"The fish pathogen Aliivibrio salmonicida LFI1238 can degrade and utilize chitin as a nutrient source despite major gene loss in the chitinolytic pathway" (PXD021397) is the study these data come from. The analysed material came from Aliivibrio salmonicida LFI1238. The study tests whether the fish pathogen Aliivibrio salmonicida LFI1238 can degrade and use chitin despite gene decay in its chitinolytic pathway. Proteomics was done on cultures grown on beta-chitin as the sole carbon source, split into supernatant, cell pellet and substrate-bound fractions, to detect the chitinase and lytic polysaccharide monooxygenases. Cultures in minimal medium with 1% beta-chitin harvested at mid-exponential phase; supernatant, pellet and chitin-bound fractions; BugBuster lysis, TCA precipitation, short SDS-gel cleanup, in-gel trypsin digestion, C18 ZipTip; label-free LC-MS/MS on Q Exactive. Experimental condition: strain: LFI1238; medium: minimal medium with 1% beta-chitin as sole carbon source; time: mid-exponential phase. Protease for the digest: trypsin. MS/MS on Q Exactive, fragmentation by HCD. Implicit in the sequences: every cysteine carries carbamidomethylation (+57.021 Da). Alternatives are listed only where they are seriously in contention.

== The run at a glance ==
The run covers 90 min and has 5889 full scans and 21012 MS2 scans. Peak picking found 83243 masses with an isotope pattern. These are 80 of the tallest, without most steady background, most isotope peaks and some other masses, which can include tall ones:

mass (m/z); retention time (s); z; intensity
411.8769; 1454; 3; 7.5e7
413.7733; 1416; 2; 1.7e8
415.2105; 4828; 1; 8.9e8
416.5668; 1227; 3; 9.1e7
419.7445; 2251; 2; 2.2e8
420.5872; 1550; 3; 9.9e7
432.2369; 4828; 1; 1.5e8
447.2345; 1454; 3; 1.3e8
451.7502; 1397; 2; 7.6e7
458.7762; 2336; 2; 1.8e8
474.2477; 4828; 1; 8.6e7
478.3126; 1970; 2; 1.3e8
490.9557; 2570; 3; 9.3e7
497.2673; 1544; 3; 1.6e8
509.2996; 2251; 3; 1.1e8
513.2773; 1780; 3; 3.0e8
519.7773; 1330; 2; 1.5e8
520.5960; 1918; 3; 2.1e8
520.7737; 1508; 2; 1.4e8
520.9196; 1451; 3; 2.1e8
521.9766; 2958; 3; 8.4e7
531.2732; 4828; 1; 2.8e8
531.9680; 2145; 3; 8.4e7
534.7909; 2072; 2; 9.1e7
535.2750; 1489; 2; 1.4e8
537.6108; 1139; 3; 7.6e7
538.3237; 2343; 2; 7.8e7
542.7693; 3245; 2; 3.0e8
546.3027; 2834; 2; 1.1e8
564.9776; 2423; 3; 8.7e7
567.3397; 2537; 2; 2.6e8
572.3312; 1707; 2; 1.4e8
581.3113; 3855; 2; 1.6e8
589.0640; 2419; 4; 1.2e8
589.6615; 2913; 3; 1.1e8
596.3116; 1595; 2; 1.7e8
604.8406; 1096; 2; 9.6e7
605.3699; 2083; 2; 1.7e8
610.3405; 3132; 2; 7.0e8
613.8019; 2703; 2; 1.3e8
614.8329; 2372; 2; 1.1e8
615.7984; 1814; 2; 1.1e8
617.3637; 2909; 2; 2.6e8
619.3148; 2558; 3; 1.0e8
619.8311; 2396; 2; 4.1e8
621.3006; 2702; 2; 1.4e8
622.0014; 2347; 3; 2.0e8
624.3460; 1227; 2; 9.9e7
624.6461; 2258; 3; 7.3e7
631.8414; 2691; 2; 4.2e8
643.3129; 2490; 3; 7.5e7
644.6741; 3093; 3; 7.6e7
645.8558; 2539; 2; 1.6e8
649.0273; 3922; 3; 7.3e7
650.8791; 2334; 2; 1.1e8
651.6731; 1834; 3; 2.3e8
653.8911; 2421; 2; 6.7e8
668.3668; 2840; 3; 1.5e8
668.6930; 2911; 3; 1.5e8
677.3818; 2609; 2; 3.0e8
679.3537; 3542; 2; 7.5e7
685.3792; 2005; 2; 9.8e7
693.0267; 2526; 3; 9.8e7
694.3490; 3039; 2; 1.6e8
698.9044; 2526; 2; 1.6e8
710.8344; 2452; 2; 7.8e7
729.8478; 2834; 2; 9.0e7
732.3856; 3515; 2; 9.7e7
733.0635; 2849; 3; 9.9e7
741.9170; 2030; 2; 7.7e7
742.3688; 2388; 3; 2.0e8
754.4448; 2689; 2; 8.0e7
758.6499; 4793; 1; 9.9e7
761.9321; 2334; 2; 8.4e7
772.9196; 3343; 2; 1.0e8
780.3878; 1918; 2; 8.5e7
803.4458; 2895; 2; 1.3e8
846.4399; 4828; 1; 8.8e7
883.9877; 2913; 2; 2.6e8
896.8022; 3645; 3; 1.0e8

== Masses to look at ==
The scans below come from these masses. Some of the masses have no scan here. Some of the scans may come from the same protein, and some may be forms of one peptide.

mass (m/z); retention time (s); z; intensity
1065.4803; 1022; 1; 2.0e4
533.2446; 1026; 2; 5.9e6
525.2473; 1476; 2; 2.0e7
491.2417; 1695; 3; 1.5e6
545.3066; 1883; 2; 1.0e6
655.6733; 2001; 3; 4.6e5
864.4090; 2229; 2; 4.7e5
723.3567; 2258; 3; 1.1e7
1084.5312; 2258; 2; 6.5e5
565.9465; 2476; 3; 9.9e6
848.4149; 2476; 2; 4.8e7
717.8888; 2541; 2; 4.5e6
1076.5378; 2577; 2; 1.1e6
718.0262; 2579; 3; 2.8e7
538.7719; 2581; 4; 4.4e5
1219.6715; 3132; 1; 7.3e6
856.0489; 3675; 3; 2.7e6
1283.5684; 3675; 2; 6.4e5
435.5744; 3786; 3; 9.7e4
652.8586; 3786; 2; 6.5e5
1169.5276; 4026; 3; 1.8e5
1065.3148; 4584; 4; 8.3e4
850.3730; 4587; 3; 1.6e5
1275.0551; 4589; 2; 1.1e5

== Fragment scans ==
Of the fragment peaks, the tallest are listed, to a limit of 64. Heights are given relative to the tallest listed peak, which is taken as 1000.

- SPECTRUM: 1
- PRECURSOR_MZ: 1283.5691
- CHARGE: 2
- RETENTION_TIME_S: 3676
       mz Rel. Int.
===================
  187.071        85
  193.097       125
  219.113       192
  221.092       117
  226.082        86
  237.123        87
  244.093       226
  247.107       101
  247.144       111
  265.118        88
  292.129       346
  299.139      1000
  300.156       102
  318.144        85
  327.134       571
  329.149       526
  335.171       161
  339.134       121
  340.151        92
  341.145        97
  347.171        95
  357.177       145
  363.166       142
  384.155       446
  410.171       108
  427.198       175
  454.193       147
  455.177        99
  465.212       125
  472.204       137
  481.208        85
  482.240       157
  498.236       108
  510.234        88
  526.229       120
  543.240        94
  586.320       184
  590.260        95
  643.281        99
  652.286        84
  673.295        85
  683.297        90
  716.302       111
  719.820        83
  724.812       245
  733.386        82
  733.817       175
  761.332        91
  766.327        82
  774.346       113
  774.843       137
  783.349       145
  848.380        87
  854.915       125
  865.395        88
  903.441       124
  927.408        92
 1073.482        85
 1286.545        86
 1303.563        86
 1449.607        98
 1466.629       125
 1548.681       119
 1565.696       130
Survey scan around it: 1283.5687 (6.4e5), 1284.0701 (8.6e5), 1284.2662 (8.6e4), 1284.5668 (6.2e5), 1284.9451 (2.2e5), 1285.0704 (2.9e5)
Labelled peaks: 329.149: y2 +YF; 244.093: b2 +QD; 357.177: b3 +L; 472.204: b4 +D; 543.240: b5 +A; 1073.482: b10; 1303.563: b12 +ET; 652.286: b12 2+; 1466.629: b13 +Y; 733.817: b13 2+; 1565.696: b14 +V; 226.082: b2-H2O; 340.151: b3-NH3; 454.193: b4-H2O; 455.177: b4-NH3; 683.297: b7-H2O; 927.408: b9-NH3; 1286.545: b12-NH3; 643.281: b12-H2O 2+; 1449.607: b13-NH3; 724.812: b13-H2O 2+; 1548.681: b14-NH3; 774.346: b14-H2O 2+; 774.843: b14-NH3 2+; 848.380: b15-NH3 2+; 292.129: int(AGY); 300.156: int(LDA); 347.171: int(FAAG); 363.166: int(AAGY); 384.155: int(GYY)
Sequences that fit:
1. QDLDAGTKDEETYVFAAGYYYF (confidence 0.90)
Source protein: Outer membrane protein (VSAL_I1132, B6EJ86)

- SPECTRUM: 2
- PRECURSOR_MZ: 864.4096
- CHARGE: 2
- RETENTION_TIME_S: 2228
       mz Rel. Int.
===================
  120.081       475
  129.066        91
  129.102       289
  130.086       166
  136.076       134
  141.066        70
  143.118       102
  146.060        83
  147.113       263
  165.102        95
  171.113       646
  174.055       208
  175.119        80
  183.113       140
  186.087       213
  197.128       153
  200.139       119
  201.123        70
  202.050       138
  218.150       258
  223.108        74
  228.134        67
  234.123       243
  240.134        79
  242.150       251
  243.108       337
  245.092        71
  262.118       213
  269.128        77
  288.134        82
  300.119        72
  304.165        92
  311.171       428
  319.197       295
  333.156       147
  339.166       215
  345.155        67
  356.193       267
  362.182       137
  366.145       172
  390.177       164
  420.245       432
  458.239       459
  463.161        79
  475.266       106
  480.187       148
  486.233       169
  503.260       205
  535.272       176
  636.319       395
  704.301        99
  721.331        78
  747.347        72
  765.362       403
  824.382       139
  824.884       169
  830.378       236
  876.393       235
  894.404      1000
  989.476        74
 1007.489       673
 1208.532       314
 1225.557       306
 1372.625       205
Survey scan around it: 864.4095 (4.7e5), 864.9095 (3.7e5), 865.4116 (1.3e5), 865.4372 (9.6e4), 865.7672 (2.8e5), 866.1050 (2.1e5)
Labelled peaks: 147.113: y1 +K; 218.150: y2 +A; 319.197: y3 +T; 420.245: y4 +T; 535.272: y5 +D; 636.319: y6 +T; 765.362: y7 +E; 894.404: y8 +E; 1007.489: y9 +I; 1225.557: y10 +W[Dioxidation]; 1372.625: y11 +F; 171.113: b2 +LG; 242.150: b3 +A; 356.193: b4 +N; 503.260: b5 +F; 721.331: b6 +W[Dioxidation]; 129.102: y1-H2O; 130.086: y1-NH3; 200.139: y2-H2O; 201.123: y2-NH3; 747.347: y7-H2O; 876.393: y8-H2O; 989.476: y9-H2O; 1208.532: y10-NH3; 339.166: b4-NH3; 486.233: b5-NH3; 704.301: b6-NH3; 143.118: a2; 475.266: a5; 129.066: int(GA); 186.087: int(AN); 234.123: int(NF-CO); 243.108: int(GAN); 262.118: int(NF); 333.156: int(ANF); 366.145: int(FW[Dioxidation]); 390.177: int(GANF); 480.187: int(NFW[Dioxidation]); 120.081: immonium F
Sequences that fit:
1. LGANFW[Dioxidation]IEETDTTAK (confidence 0.90)
Source protein: Outer membrane protein (VSAL_I1132, B6EJ86)

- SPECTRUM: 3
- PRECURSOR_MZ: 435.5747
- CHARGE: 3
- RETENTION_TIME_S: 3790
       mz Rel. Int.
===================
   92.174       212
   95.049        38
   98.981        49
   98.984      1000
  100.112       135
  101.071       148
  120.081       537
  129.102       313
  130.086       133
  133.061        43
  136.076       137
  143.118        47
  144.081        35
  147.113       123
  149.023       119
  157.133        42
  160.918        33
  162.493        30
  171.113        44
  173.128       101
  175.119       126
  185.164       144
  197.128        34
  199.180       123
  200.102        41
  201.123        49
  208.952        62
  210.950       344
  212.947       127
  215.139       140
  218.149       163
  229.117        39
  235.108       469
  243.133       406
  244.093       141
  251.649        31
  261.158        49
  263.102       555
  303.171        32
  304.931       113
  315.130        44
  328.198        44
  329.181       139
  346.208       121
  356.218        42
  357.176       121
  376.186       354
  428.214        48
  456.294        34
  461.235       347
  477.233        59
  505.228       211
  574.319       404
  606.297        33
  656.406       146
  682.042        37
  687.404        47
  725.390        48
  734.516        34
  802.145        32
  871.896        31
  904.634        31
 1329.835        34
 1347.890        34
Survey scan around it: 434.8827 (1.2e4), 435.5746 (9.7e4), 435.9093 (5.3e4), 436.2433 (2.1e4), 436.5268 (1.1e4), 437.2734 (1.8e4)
Labelled peaks: 147.113: y1 +K; 218.149: y2 +A; 346.208: y3 +Q; 461.235: y4 +D; 574.319: y5 +I; 687.404: y6 +I; 263.102: b2 +DF; 376.186: b3 +L; 505.228: b4 +E; 129.102: y1-H2O; 130.086: y1-NH3; 201.123: y2-NH3; 328.198: y3-H2O; 329.181: y3-NH3; 235.108: a2; 477.233: a4; 200.102: int(QA); 215.139: int(LE-CO); 229.117: int(ID); 243.133: int(LE); 244.093: int(DQ); 261.158: int(FL); 315.130: int(DQA); 356.218: int(LEI); 357.176: int(IDQ); 428.214: int(IDQA); 101.071: immonium Q; 120.081: immonium F
Sequences that fit:
1. DFLEIIIDQAK (confidence 0.99)
Source protein: Thiazole synthase (thiG, B6EGV5)

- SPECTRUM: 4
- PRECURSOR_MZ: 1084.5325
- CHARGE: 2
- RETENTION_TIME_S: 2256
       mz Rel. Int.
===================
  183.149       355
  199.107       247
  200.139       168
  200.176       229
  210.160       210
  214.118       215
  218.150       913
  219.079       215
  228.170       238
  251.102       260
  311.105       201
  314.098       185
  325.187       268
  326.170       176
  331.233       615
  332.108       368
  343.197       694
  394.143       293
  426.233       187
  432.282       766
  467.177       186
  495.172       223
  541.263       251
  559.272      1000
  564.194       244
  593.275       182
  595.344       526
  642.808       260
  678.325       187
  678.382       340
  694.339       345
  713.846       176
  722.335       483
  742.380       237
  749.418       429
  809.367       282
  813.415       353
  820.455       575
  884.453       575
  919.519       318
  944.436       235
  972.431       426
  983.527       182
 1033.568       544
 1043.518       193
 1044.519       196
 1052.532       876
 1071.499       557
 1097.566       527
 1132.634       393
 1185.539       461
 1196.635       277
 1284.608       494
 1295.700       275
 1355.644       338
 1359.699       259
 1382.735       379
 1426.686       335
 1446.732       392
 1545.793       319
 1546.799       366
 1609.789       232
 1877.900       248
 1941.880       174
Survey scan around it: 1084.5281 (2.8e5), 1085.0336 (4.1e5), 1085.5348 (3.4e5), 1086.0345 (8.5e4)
Labelled peaks: 218.150: y2 +AK; 331.233: y3 +L; 432.282: y4 +T; 595.344: y5 +Y; 742.380: y6 +M[Oxidation]; 813.415: y7 +A; 884.453: y8 +A; 983.527: y9 +V; 1097.566: y10 +N; 1196.635: y11 +V; 1359.699: y12 +Y; 1446.732: y13 +S; 1609.789: y14 +Y; 228.170: b2 +KV; 343.197: b3 +D; 559.272: b5 +TD; 722.335: b6 +Y; 809.367: b7 +S; 972.431: b8 +Y; 1071.499: b9 +V; 1185.539: b10 +N; 593.275: b10 2+; 1284.608: b11 +V; 642.808: b11 2+; 1355.644: b12 +A; 678.325: b12 2+; 1426.686: b13 +A; 713.846: b13 2+; 200.139: y2-H2O; 678.382: y6-CH4SO; 749.418: y7-CH4SO; 820.455: y8-CH4SO; 919.519: y9-CH4SO; 1033.568: y10-CH4SO; 1132.634: y11-CH4SO; 1295.700: y12-CH4SO; 1382.735: y13-CH4SO; 1545.793: y14-CH4SO; 210.160: b2-H2O; 325.187: b3-H2O; 326.170: b3-NH3; 426.233: b4-H2O; 541.263: b5-H2O; 200.176: a2; 694.339: a6; 944.436: a8; 1052.532: precursor-CH4SO 2+; 214.118: int(VN); 219.079: int(AM[Oxidation]); 251.102: int(YS); 311.105: int(M[Oxidation]Y); 314.098: int(DTD-H2O); 332.108: int(DTD); 467.177: int(TDYS); 495.172: int(DTDY); 1546.799: y14-CH4SO M+1
Sequences that fit:
1. KVDTDYSYVNVAAM[Oxidation]YTLAK (confidence 0.99)
Source protein: Outer membrane protein (VSAL_I1132, B6EJ86)

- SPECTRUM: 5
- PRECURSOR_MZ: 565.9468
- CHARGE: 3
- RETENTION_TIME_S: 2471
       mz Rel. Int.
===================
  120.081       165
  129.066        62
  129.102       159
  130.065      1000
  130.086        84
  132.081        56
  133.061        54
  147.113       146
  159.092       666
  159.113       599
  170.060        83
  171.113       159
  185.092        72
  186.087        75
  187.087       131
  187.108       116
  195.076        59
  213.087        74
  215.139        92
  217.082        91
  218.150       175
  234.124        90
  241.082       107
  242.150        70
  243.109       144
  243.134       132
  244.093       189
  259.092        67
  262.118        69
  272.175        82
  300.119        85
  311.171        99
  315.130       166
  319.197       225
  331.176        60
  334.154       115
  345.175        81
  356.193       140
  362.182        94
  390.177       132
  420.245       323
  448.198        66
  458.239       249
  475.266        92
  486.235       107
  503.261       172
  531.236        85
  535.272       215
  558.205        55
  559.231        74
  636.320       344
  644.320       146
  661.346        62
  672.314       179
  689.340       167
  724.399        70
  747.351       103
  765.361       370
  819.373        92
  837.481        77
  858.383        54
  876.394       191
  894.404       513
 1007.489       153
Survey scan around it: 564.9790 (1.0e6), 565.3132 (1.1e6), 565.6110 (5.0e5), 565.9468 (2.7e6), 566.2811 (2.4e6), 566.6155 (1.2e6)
Relative to scan 2, the neutral mass is about 31.99 Da lighter. Recurring here: that scan's y2, y3, y4, y5, y6, y7, y8 and y9. Moved by the same mass: scan 2's b6 to 689.340.
Labelled peaks: 147.113: y1 +K; 218.150: y2 +A; 319.197: y3 +T; 420.245: y4 +T; 535.272: y5 +D; 636.320: y6 +T; 765.361: y7 +E; 894.404: y8 +E; 1007.489: y9 +I; 171.113: b2 +LG; 242.150: b3 +A; 356.193: b4 +N; 503.261: b5 +F; 689.340: b6 +W; 129.102: y1-H2O; 130.086: y1-NH3; 747.351: y7-H2O; 876.394: y8-H2O; 486.235: b5-NH3; 672.314: b6-NH3; 475.266: a5; 661.346: a6; 129.066: int(GA); 186.087: int(AN); 215.139: int(IE-CO); 217.082: int(TD); 234.124: int(NF-CO); 241.082: int(EE-H2O); 243.109: int(GAN); 243.134: int(IE); 259.092: int(EE); 262.118: int(NF); 334.154: int(FW); 390.177: int(GANF); 448.198: int(NFW); 120.081: immonium F; 159.092: immonium W
Sequences that fit:
1. LGANFWIEETDTTAK (confidence 0.99)
Source protein: Outer membrane protein (VSAL_I1132, B6EJ86)

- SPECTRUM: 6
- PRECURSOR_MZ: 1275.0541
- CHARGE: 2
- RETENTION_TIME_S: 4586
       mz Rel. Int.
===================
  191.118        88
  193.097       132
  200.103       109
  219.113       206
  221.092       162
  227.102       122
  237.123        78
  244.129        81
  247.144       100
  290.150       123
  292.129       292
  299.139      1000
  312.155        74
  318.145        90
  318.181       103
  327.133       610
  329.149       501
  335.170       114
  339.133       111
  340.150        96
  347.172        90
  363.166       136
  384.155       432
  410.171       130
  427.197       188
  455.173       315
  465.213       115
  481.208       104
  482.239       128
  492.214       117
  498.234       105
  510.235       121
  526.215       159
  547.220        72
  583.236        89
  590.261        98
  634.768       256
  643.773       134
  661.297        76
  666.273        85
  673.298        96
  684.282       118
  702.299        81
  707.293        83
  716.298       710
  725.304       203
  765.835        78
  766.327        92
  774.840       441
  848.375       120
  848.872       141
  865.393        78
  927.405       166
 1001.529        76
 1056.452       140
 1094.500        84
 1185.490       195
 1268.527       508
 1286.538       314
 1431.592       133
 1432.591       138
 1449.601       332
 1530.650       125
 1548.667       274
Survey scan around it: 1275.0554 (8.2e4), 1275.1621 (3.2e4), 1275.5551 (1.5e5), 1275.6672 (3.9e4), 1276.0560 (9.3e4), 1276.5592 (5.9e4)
Relative to scan 1, this peptide measures about 17.03 Da lighter. The peaks in common include scan 1's y2. Shifted by that mass: that scan's b3 to 340.150, b4 to 455.173, b5 to 526.215, b10 to 1056.452, b12 to 1286.538.
Labelled peaks: 329.149: y2 +YF; 492.214: y3 +Y; 340.150: b3 +[Gln->pyro-Glu]-QDL; 455.173: b4 +D; 526.215: b5 +A; 583.236: b6 +G; 684.282: b7 +T; 927.405: b9 +KD; 1056.452: b10 +E; 1185.490: b11 +E; 1286.538: b12 +T; 643.773: b12 2+; 1449.601: b13 +Y; 725.304: b13 2+; 1548.667: b14 +V; 774.840: b14 2+; 848.375: b15 2+ +F; 666.273: b7-H2O; 1268.527: b12-H2O; 634.768: b12-H2O 2+; 1431.592: b13-H2O; 716.298: b13-H2O 2+; 1530.650: b14-H2O; 765.835: b14-H2O 2+; 766.327: b14-NH3 2+; 312.155: a3; 191.118: int(FA-CO); 193.097: int(GY-CO); 200.103: int(AAG); 219.113: int(FA); 221.092: int(GY); 244.129: int(KD); 247.144: int(VF); 290.150: int(FAA); 292.129: int(AGY); 299.139: int(YY-CO); 318.181: int(VFA); 327.133: int(YY); 347.172: int(FAAG); 363.166: int(AAGY); 384.155: int(GYY); 547.220: int(GYYY); 848.872: b15 2+ M+1; 1432.591: b13-H2O M+1
Sequences that fit:
1. [Gln->pyro-Glu]-QDLDAGTKDEETYVFAAGYYYF (confidence 0.99)
Source protein: Outer membrane protein (VSAL_I1132, B6EJ86)

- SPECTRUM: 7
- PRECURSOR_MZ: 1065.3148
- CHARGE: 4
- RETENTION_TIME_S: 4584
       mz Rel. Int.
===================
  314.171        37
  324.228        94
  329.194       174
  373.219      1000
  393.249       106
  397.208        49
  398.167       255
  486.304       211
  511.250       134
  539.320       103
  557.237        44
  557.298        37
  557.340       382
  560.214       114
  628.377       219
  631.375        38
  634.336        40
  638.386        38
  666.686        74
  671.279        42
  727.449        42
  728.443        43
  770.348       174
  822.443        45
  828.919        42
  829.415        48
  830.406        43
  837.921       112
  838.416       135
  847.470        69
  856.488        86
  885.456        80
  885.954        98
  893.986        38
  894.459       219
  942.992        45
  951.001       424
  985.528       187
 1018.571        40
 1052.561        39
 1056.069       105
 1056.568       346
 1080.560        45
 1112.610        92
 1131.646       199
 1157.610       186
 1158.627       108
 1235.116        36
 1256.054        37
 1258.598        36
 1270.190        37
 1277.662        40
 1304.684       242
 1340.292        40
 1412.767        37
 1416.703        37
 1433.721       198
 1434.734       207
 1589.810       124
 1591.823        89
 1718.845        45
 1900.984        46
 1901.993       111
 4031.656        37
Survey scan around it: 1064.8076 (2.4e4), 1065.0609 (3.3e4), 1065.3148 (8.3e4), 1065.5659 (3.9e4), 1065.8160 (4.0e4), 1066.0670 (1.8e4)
Labelled peaks: none made
Sequences that fit: none found

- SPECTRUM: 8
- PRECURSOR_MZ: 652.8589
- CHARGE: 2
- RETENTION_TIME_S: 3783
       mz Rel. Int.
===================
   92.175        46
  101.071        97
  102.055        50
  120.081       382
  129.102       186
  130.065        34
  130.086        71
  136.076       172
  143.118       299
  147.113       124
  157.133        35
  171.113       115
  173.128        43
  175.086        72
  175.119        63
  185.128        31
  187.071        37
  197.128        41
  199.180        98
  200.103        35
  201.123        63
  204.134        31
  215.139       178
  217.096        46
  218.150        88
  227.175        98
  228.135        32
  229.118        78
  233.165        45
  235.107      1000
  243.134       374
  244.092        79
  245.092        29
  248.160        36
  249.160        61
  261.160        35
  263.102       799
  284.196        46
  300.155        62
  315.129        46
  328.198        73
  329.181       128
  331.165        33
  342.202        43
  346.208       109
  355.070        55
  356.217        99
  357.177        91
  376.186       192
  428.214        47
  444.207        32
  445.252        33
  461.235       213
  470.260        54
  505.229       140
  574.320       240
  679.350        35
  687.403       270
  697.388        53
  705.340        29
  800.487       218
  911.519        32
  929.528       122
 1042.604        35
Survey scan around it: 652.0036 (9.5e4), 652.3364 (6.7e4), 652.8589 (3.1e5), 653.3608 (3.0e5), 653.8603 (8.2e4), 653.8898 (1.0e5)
The same neutral mass as scan 3, in a different charge state and at about the same time. Shared peaks include scan 3's b3, b4, y1, y2, y3, y4, y5 and y6.
Labelled peaks: 147.113: y1 +K; 218.150: y2 +A; 346.208: y3 +Q; 461.235: y4 +D; 574.320: y5 +I; 687.403: y6 +I; 800.487: y7 +I; 929.528: y8 +E; 1042.604: y9 +L; 263.102: b2 +DF; 376.186: b3 +L; 505.229: b4 +E; 129.102: y1-H2O; 130.086: y1-NH3; 201.123: y2-NH3; 328.198: y3-H2O; 329.181: y3-NH3; 444.207: y4-NH3; 911.519: y8-H2O; 245.092: b2-H2O; 235.107: a2; 199.180: int(II-CO); 200.103: int(QA); 215.139: int(LE-CO); 227.175: int(II); 229.118: int(ID); 233.165: int(FL-CO); 243.134: int(LE); 244.092: int(DQ); 261.160: int(FL); 315.129: int(DQA); 342.202: int(IID); 356.217: int(LEI); 357.177: int(IDQ); 428.214: int(IDQA); 470.260: int(IIDQ); 101.071: immonium Q; 102.055: immonium E; 120.081: immonium F
Sequences that fit:
1. DFLEIIIDQAK (confidence 0.99)
Source protein: Thiazole synthase (thiG, B6EGV5)

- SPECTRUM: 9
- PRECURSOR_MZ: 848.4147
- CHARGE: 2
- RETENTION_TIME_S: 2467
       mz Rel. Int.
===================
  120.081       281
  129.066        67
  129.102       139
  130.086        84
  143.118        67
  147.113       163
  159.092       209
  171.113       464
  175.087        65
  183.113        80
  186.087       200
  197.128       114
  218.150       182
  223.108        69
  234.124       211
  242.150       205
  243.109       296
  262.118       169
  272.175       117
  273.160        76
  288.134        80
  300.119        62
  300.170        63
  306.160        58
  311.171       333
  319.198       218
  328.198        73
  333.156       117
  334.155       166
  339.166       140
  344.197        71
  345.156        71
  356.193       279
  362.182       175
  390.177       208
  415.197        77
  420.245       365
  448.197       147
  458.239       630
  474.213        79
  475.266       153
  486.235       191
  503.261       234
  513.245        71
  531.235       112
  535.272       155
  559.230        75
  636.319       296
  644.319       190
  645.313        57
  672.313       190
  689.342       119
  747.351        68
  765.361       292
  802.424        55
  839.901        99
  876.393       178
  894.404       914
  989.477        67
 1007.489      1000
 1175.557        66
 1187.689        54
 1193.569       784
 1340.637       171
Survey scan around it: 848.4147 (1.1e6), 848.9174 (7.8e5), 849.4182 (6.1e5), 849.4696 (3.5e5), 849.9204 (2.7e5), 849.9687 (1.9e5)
The same neutral mass as scan 5, in a different charge state and at about the same time. The peaks in common include scan 5's y2, y3, y4, y5, y6, y7, y8 and y9.
Labelled peaks: 147.113: y1 +K; 218.150: y2 +A; 319.198: y3 +T; 420.245: y4 +T; 535.272: y5 +D; 636.319: y6 +T; 765.361: y7 +E; 894.404: y8 +E; 1007.489: y9 +I; 1193.569: y10 +W; 1340.637: y11 +F; 171.113: b2 +LG; 242.150: b3 +A; 356.193: b4 +N; 503.261: b5 +F; 689.342: b6 +W; 802.424: b7 +I; 129.102: y1-H2O; 130.086: y1-NH3; 747.351: y7-H2O; 876.393: y8-H2O; 989.477: y9-H2O; 1175.557: y10-H2O; 339.166: b4-NH3; 486.235: b5-NH3; 672.313: b6-NH3; 143.118: a2; 328.198: a4; 475.266: a5; 839.901: precursor-NH3 2+; 129.066: int(GA); 186.087: int(AN); 234.124: int(NF-CO); 243.109: int(GAN); 262.118: int(NF); 272.175: int(WI-CO); 300.170: int(WI); 306.160: int(FW-CO); 333.156: int(ANF); 334.155: int(FW); 390.177: int(GANF); 448.197: int(NFW); 120.081: immonium F; 159.092: immonium W
Sequences that fit:
1. LGANFWIEETDTTAK (confidence 0.99)
Source protein: Outer membrane protein (VSAL_I1132, B6EJ86)

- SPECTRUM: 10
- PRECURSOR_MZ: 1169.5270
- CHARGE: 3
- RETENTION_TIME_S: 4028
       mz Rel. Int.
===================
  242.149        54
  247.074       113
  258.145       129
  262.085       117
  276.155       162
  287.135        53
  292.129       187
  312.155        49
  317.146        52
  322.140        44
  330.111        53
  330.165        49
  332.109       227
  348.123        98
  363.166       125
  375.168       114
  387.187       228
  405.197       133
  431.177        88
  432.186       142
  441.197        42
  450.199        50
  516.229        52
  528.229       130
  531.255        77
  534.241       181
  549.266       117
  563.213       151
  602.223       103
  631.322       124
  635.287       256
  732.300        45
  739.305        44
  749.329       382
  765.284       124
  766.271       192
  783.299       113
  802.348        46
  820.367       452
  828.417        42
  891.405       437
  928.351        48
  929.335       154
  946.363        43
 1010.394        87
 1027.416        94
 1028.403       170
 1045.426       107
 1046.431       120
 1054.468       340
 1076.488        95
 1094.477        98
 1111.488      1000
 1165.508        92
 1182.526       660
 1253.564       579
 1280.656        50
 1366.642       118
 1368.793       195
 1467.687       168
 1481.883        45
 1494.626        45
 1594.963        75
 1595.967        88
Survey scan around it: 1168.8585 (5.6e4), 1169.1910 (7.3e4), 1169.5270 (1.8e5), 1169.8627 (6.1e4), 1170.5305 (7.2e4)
Labelled peaks: 276.155: y2 +EK; 405.197: y3 +E; 534.241: y4 +E; 635.287: y5 +T; 749.329: y6 +N; 375.168: y6 2+; 820.367: y7 +A; 891.405: y8 +A; 1054.468: y9 +Y; 1111.488: y10 +G; 1182.526: y11 +A; 1253.564: y12 +A; 1366.642: y13 +L; 1467.687: y14 +T; 247.074: b2 +DM; 348.123: b3 +T; 563.213: b5 +NT; 783.299: b7 +GY; 946.363: b8 +Y; 1045.426: b9 +V; 1494.626: b14; 258.145: y2-H2O; 387.187: y3-H2O; 516.229: y4-H2O; 732.300: y6-NH3; 1165.508: y11-NH3; 330.111: b3-H2O; 602.223: b6-H2O; 765.284: b7-H2O; 766.271: b7-NH3; 928.351: b8-H2O; 929.335: b8-NH3; 1027.416: b9-H2O; 1028.403: b9-NH3; 287.135: int(ANT); 292.129: int(AGY); 312.155: int(DLT-H2O); 317.146: int(TNT); 322.140: int(TGY); 330.165: int(DLT); 332.109: int(SED); 363.166: int(AGYA); 431.177: int(VSED); 1046.431: b9 M+1
Sequences that fit:
1. DMTNTGYYVSAGYAVSEDLTLAAGYAANTEEEK at M+2 (confidence 0.99)
Source protein: Outer membrane protein (VSAL_I1132, B6EJ86)

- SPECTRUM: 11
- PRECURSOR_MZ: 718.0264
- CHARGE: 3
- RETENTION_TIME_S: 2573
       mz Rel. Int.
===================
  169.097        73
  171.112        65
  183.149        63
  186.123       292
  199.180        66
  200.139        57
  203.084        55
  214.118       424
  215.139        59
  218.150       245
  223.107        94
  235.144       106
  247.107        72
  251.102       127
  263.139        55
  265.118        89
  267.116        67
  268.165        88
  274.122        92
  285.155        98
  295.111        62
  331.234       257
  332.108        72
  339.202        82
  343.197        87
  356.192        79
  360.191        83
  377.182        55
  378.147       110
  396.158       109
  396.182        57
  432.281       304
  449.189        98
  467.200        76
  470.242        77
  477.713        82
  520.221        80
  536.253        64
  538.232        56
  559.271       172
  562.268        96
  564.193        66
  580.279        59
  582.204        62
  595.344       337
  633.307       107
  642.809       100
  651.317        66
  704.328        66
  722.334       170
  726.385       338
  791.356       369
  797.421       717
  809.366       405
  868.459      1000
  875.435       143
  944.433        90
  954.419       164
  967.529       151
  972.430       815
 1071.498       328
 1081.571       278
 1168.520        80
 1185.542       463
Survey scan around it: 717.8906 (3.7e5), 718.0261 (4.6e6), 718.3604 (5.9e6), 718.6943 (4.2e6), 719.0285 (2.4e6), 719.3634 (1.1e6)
Relative to scan 4, the neutral mass is about 15.99 Da lighter. The peaks in common include scan 4's b8, b9, b10, b11 2+, y2, y3, y4 and y5. Moved by the same mass: scan 4's y6 to 726.385, y7 to 797.421, y8 to 868.459, y9 to 967.529, y10 to 1081.571.
Labelled peaks: 218.150: y2 +AK; 331.234: y3 +L; 432.281: y4 +T; 595.344: y5 +Y; 726.385: y6 +M; 797.421: y7 +A; 868.459: y8 +A; 967.529: y9 +V; 1081.571: y10 +N; 343.197: b3 +KVD; 559.271: b5 +TD; 722.334: b6 +Y; 809.366: b7 +S; 972.430: b8 +Y; 1071.498: b9 +V; 536.253: b9 2+; 1185.542: b10 +N; 642.809: b11 2+ +V; 200.139: y2-H2O; 704.328: b6-H2O; 791.356: b7-H2O; 396.182: b7-H2O 2+; 954.419: b8-H2O; 477.713: b8-H2O 2+; 1168.520: b10-NH3; 944.433: a8; 171.112: int(VA); 186.123: int(VN-CO); 203.084: int(AM); 214.118: int(VN); 215.139: int(TL); 223.107: int(YS-CO); 235.144: int(YV-CO); 247.107: int(YT-H2O); 251.102: int(YS); 263.139: int(YV); 265.118: int(YT); 267.116: int(MY-CO); 274.122: int(AAM); 285.155: int(NVA); 295.111: int(MY); 332.108: int(DTD); 356.192: int(NVAA); 377.182: int(YVN); 378.147: int(MYT-H2O); 396.158: int(MYT)
Sequences that fit:
1. KVDTDYSYVNVAAMYTLAK (confidence 0.99)
Source protein: Outer membrane protein (VSAL_I1132, B6EJ86)

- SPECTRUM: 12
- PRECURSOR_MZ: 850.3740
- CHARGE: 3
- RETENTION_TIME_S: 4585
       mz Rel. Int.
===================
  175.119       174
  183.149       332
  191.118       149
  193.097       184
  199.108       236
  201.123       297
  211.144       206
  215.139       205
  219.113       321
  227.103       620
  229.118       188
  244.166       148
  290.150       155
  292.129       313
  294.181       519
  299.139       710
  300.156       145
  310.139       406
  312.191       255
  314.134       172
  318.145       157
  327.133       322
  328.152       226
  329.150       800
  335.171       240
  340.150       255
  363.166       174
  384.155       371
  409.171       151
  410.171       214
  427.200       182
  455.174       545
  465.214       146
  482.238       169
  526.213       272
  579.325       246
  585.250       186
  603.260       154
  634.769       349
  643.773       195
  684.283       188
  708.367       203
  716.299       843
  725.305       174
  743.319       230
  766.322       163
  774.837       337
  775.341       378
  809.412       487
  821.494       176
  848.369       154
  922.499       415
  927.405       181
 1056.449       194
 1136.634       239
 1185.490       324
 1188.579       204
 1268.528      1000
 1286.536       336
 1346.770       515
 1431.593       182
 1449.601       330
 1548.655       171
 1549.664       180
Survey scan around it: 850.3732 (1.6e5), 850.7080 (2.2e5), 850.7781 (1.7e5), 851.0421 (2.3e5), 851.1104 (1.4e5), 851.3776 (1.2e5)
The same neutral mass as scan 6, in a different charge state and at about the same time. Recurring here: that scan's b11, b12, b12 2+, b13, b13 2+, b14 2+, b15 2+ and y2.
Labelled peaks: 329.150: y2 +YF; 340.150: b3 +[Gln->pyro-Glu]-QDL; 455.174: b4 +D; 526.213: b5 +A; 684.283: b7 +GT; 927.405: b9 +KD; 1056.449: b10 +E; 1185.490: b11 +E; 1286.536: b12 +T; 643.773: b12 2+; 1449.601: b13 +Y; 725.305: b13 2+; 774.837: b14 2+ +V; 848.369: b15 2+ +F; 1268.528: b12-H2O; 634.769: b12-H2O 2+; 1431.593: b13-H2O; 716.299: b13-H2O 2+; 766.322: b14-NH3 2+; 290.150: int(FAA); 292.129: int(AGY); 300.156: int(LDA); 363.166: int(AAGY); 384.155: int(GYY); 775.341: b14 2+ M+1
Sequences that fit:
1. [Gln->pyro-Glu]-QDLDAGTKDEETYVFAAGYYYF (confidence 0.99)
Source protein: Outer membrane protein (VSAL_I1132, B6EJ86)

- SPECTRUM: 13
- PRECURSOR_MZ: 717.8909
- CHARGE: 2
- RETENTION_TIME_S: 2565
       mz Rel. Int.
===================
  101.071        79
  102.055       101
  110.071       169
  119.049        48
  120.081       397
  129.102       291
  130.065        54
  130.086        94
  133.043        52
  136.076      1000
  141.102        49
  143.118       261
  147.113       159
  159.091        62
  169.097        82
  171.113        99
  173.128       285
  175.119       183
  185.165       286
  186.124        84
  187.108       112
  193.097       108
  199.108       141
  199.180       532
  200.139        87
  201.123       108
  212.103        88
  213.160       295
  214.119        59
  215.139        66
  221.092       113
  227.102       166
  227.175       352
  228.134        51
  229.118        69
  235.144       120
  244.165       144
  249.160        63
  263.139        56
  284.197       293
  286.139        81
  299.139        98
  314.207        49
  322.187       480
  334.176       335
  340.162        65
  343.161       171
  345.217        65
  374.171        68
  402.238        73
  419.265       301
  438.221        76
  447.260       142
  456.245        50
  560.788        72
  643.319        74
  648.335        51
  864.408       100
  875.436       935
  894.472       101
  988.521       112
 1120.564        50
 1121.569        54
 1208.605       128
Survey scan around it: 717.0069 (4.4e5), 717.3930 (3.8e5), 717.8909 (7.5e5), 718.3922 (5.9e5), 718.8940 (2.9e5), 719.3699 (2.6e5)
Labelled peaks: 175.119: y1 +R; 322.187: y2 +F; 875.436: y7; 438.221: y7 2+; 988.521: y8 +I; 1208.605: y10 +GY; 227.175: b2 +LL; 284.197: b3 +G; 447.260: b4 +Y; 199.180: a2; 419.265: a4; 143.118: int(LG-CO); 171.113: int(LG); 193.097: int(GY-CO); 200.139: int(QV-CO); 212.103: int(PN); 221.092: int(GY); 228.134: int(QV); 334.176: int(LGY); 340.162: int(PNQ); 343.161: int(QVD); 101.071: immonium Q; 120.081: immonium F; 136.076: immonium Y
Sequences that fit:
1. LLGYIPNQVDFR (confidence 0.99)
Source protein: RecBCD enzyme subunit RecD (recD, B6EGF1)
Likely also present: VLTPEFVEQFPK (2+), giving 147.113: y1; 213.160: b2; 244.165: y2; 314.207: b3; 648.335: y5; 894.472: y7; 1120.564: y9

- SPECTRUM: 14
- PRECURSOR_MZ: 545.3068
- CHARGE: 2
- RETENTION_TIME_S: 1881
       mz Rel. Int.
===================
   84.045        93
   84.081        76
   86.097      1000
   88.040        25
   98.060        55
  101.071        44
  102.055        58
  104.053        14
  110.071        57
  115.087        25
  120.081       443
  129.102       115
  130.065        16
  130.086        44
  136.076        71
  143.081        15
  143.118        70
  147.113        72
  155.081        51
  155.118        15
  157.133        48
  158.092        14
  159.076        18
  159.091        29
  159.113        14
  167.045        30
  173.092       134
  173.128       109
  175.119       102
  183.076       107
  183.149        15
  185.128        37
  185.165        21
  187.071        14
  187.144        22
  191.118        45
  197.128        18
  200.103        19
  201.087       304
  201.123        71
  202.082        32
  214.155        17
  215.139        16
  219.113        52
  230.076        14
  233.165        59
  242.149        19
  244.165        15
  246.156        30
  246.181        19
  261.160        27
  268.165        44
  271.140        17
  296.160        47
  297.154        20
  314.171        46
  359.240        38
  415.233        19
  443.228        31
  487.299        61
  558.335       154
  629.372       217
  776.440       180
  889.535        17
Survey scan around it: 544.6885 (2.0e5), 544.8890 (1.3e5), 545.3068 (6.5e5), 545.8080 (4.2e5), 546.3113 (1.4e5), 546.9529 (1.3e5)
Labelled peaks: 175.119: y1 +R; 246.156: y2 +A; 359.240: y3 +L; 487.299: y4 +Q; 558.335: y5 +A; 629.372: y6 +A; 776.440: y7 +F; 201.087: b2 +EA; 314.171: b3 +I; 158.092: y1-NH3; 183.076: b2-H2O; 296.160: b3-H2O; 443.228: b4-H2O; 102.055: a1; 173.092: a2; 115.087: int(AA-CO); 143.081: int(AA); 157.133: int(AI-CO); 185.128: int(AI); 191.118: int(FA-CO); 200.103: int(AQ); 214.155: int(QL-CO); 219.113: int(FA); 233.165: int(IF-CO); 242.149: int(QL); 261.160: int(IF); 271.140: int(AAQ); 84.045: immonium E-H2O; 86.097: immonium L/I; 101.071: immonium Q; 120.081: immonium F
Sequences that fit:
1. EAIFAAQLAR (confidence 0.99)
Source protein: Thiazole synthase (thiG, B6EGV5)

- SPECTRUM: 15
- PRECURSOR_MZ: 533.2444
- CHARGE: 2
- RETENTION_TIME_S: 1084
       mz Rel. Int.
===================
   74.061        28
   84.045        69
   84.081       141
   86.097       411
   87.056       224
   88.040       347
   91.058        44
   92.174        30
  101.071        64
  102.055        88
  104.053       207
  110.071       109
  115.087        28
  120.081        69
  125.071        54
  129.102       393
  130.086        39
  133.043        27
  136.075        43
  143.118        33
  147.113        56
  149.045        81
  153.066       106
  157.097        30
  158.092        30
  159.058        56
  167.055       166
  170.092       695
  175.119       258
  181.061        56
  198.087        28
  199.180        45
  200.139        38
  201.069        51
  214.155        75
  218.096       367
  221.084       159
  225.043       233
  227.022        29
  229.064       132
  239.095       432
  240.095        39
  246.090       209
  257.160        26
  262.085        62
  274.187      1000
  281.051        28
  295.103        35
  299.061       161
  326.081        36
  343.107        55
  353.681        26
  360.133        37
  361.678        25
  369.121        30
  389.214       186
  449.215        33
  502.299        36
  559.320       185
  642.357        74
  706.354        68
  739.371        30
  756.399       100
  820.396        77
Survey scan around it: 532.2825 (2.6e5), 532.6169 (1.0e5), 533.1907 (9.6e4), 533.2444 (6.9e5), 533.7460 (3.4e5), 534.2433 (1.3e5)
Labelled peaks: 175.119: y1 +R; 274.187: y2 +V; 389.214: y3 +D; 502.299: y4 +I; 559.320: y5 +G; 706.354: y6 +M[Oxidation]; 353.681: y6 2+; 820.396: y7 +N; 246.090: b2 +NM; 360.133: b3 +N; 158.092: y1-NH3; 257.160: y2-NH3; 642.357: y6-CH4SO; 756.399: y7-CH4SO; 229.064: b2-NH3; 343.107: b3-NH3; 87.056: a1; 218.096: a2; 262.085: int(NM[Oxidation]); 86.097: immonium L/I; 88.040: immonium D; 104.053: immonium M
Sequences that fit:
1. NMNM[Oxidation]GIDVR (confidence 0.99)
Source protein: Outer membrane protein (VSAL_I1132, B6EJ86)

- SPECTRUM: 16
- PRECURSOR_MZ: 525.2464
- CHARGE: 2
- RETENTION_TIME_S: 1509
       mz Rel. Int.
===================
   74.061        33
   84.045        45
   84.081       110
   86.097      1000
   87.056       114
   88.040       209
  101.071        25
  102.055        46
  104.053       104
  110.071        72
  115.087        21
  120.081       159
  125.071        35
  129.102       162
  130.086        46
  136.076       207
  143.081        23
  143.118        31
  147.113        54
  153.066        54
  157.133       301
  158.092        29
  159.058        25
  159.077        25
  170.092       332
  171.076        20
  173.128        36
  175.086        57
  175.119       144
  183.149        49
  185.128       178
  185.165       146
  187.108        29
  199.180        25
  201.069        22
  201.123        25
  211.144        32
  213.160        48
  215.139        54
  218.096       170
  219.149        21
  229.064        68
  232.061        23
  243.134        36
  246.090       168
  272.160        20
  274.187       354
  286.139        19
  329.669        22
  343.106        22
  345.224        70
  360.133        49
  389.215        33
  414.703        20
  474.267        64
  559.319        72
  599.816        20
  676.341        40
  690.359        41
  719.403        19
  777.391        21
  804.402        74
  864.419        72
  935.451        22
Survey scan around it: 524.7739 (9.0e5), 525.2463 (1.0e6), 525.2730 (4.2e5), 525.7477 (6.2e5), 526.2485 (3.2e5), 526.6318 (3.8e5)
Relative to scan 15, the neutral mass is about 16.00 Da lighter. Recurring here: that scan's b2, b3, y1, y2, y3 and y5. Moved by the same mass: scan 15's y6 to 690.359, y7 to 804.402.
Labelled peaks: 175.119: y1 +R; 274.187: y2 +V; 389.215: y3 +D; 559.319: y5 +GI; 690.359: y6 +M; 804.402: y7 +N; 935.451: y8 +M; 246.090: b2 +NM; 360.133: b3 +N; 158.092: y1-NH3; 229.064: b2-NH3; 343.106: b3-NH3; 87.056: a1; 218.096: a2; 286.139: int(GID); 86.097: immonium L/I; 88.040: immonium D; 104.053: immonium M
Sequences that fit:
1. NMNMGIDVR (confidence 0.99)
Source protein: Outer membrane protein (VSAL_I1132, B6EJ86)

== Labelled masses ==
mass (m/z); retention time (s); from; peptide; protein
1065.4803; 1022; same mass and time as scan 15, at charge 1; NMNM[Oxidation]GIDVR; Outer membrane protein (B6EJ86)
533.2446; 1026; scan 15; NMNM[Oxidation]GIDVR; Outer membrane protein (B6EJ86)
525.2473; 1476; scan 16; NMNMGIDVR; Outer membrane protein (B6EJ86)
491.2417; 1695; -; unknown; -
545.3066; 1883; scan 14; EAIFAAQLAR; thiG
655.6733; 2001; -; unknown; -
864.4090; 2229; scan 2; LGANFW[Dioxidation]IEETDTTAK; Outer membrane protein (B6EJ86)
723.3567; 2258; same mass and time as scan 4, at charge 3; KVDTDYSYVNVAAM[Oxidation]YTLAK; Outer membrane protein (B6EJ86)
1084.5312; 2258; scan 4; KVDTDYSYVNVAAM[Oxidation]YTLAK; Outer membrane protein (B6EJ86)
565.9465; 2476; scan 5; LGANFWIEETDTTAK; Outer membrane protein (B6EJ86)
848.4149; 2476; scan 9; LGANFWIEETDTTAK; Outer membrane protein (B6EJ86)
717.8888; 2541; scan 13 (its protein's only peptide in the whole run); LLGYIPNQVDFR; recD (rests on one peptide)
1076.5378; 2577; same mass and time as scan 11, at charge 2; KVDTDYSYVNVAAMYTLAK; Outer membrane protein (B6EJ86)
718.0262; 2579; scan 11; KVDTDYSYVNVAAMYTLAK; Outer membrane protein (B6EJ86)
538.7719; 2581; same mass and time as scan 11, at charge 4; KVDTDYSYVNVAAMYTLAK; Outer membrane protein (B6EJ86)
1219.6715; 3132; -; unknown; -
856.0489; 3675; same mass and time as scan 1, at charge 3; QDLDAGTKDEETYVFAAGYYYF; Outer membrane protein (B6EJ86)
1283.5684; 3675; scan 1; QDLDAGTKDEETYVFAAGYYYF; Outer membrane protein (B6EJ86)
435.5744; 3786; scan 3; DFLEIIIDQAK; thiG
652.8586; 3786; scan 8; DFLEIIIDQAK; thiG
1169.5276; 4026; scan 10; DMTNTGYYVSAGYAVSEDLTLAAGYAANTEEEK at M+2; Outer membrane protein (B6EJ86)
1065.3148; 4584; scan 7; unknown; -
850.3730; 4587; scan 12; [Gln->pyro-Glu]-QDLDAGTKDEETYVFAAGYYYF; Outer membrane protein (B6EJ86)
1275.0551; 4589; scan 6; [Gln->pyro-Glu]-QDLDAGTKDEETYVFAAGYYYF; Outer membrane protein (B6EJ86)

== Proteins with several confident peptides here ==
- Scans 1, 2, 4, 5, 6, 9, 10, 11, 12, 15 and 16: 5 peptides of Outer membrane protein (VSAL_I1132, B6EJ86). These scans cover residues 235-332 of its 332 residues.
- Scans 3, 8 and 14: 2 peptides of Thiazole synthase (thiG, B6EGV5). These scans cover residues 80-89 and 168-178 of its 256 residues.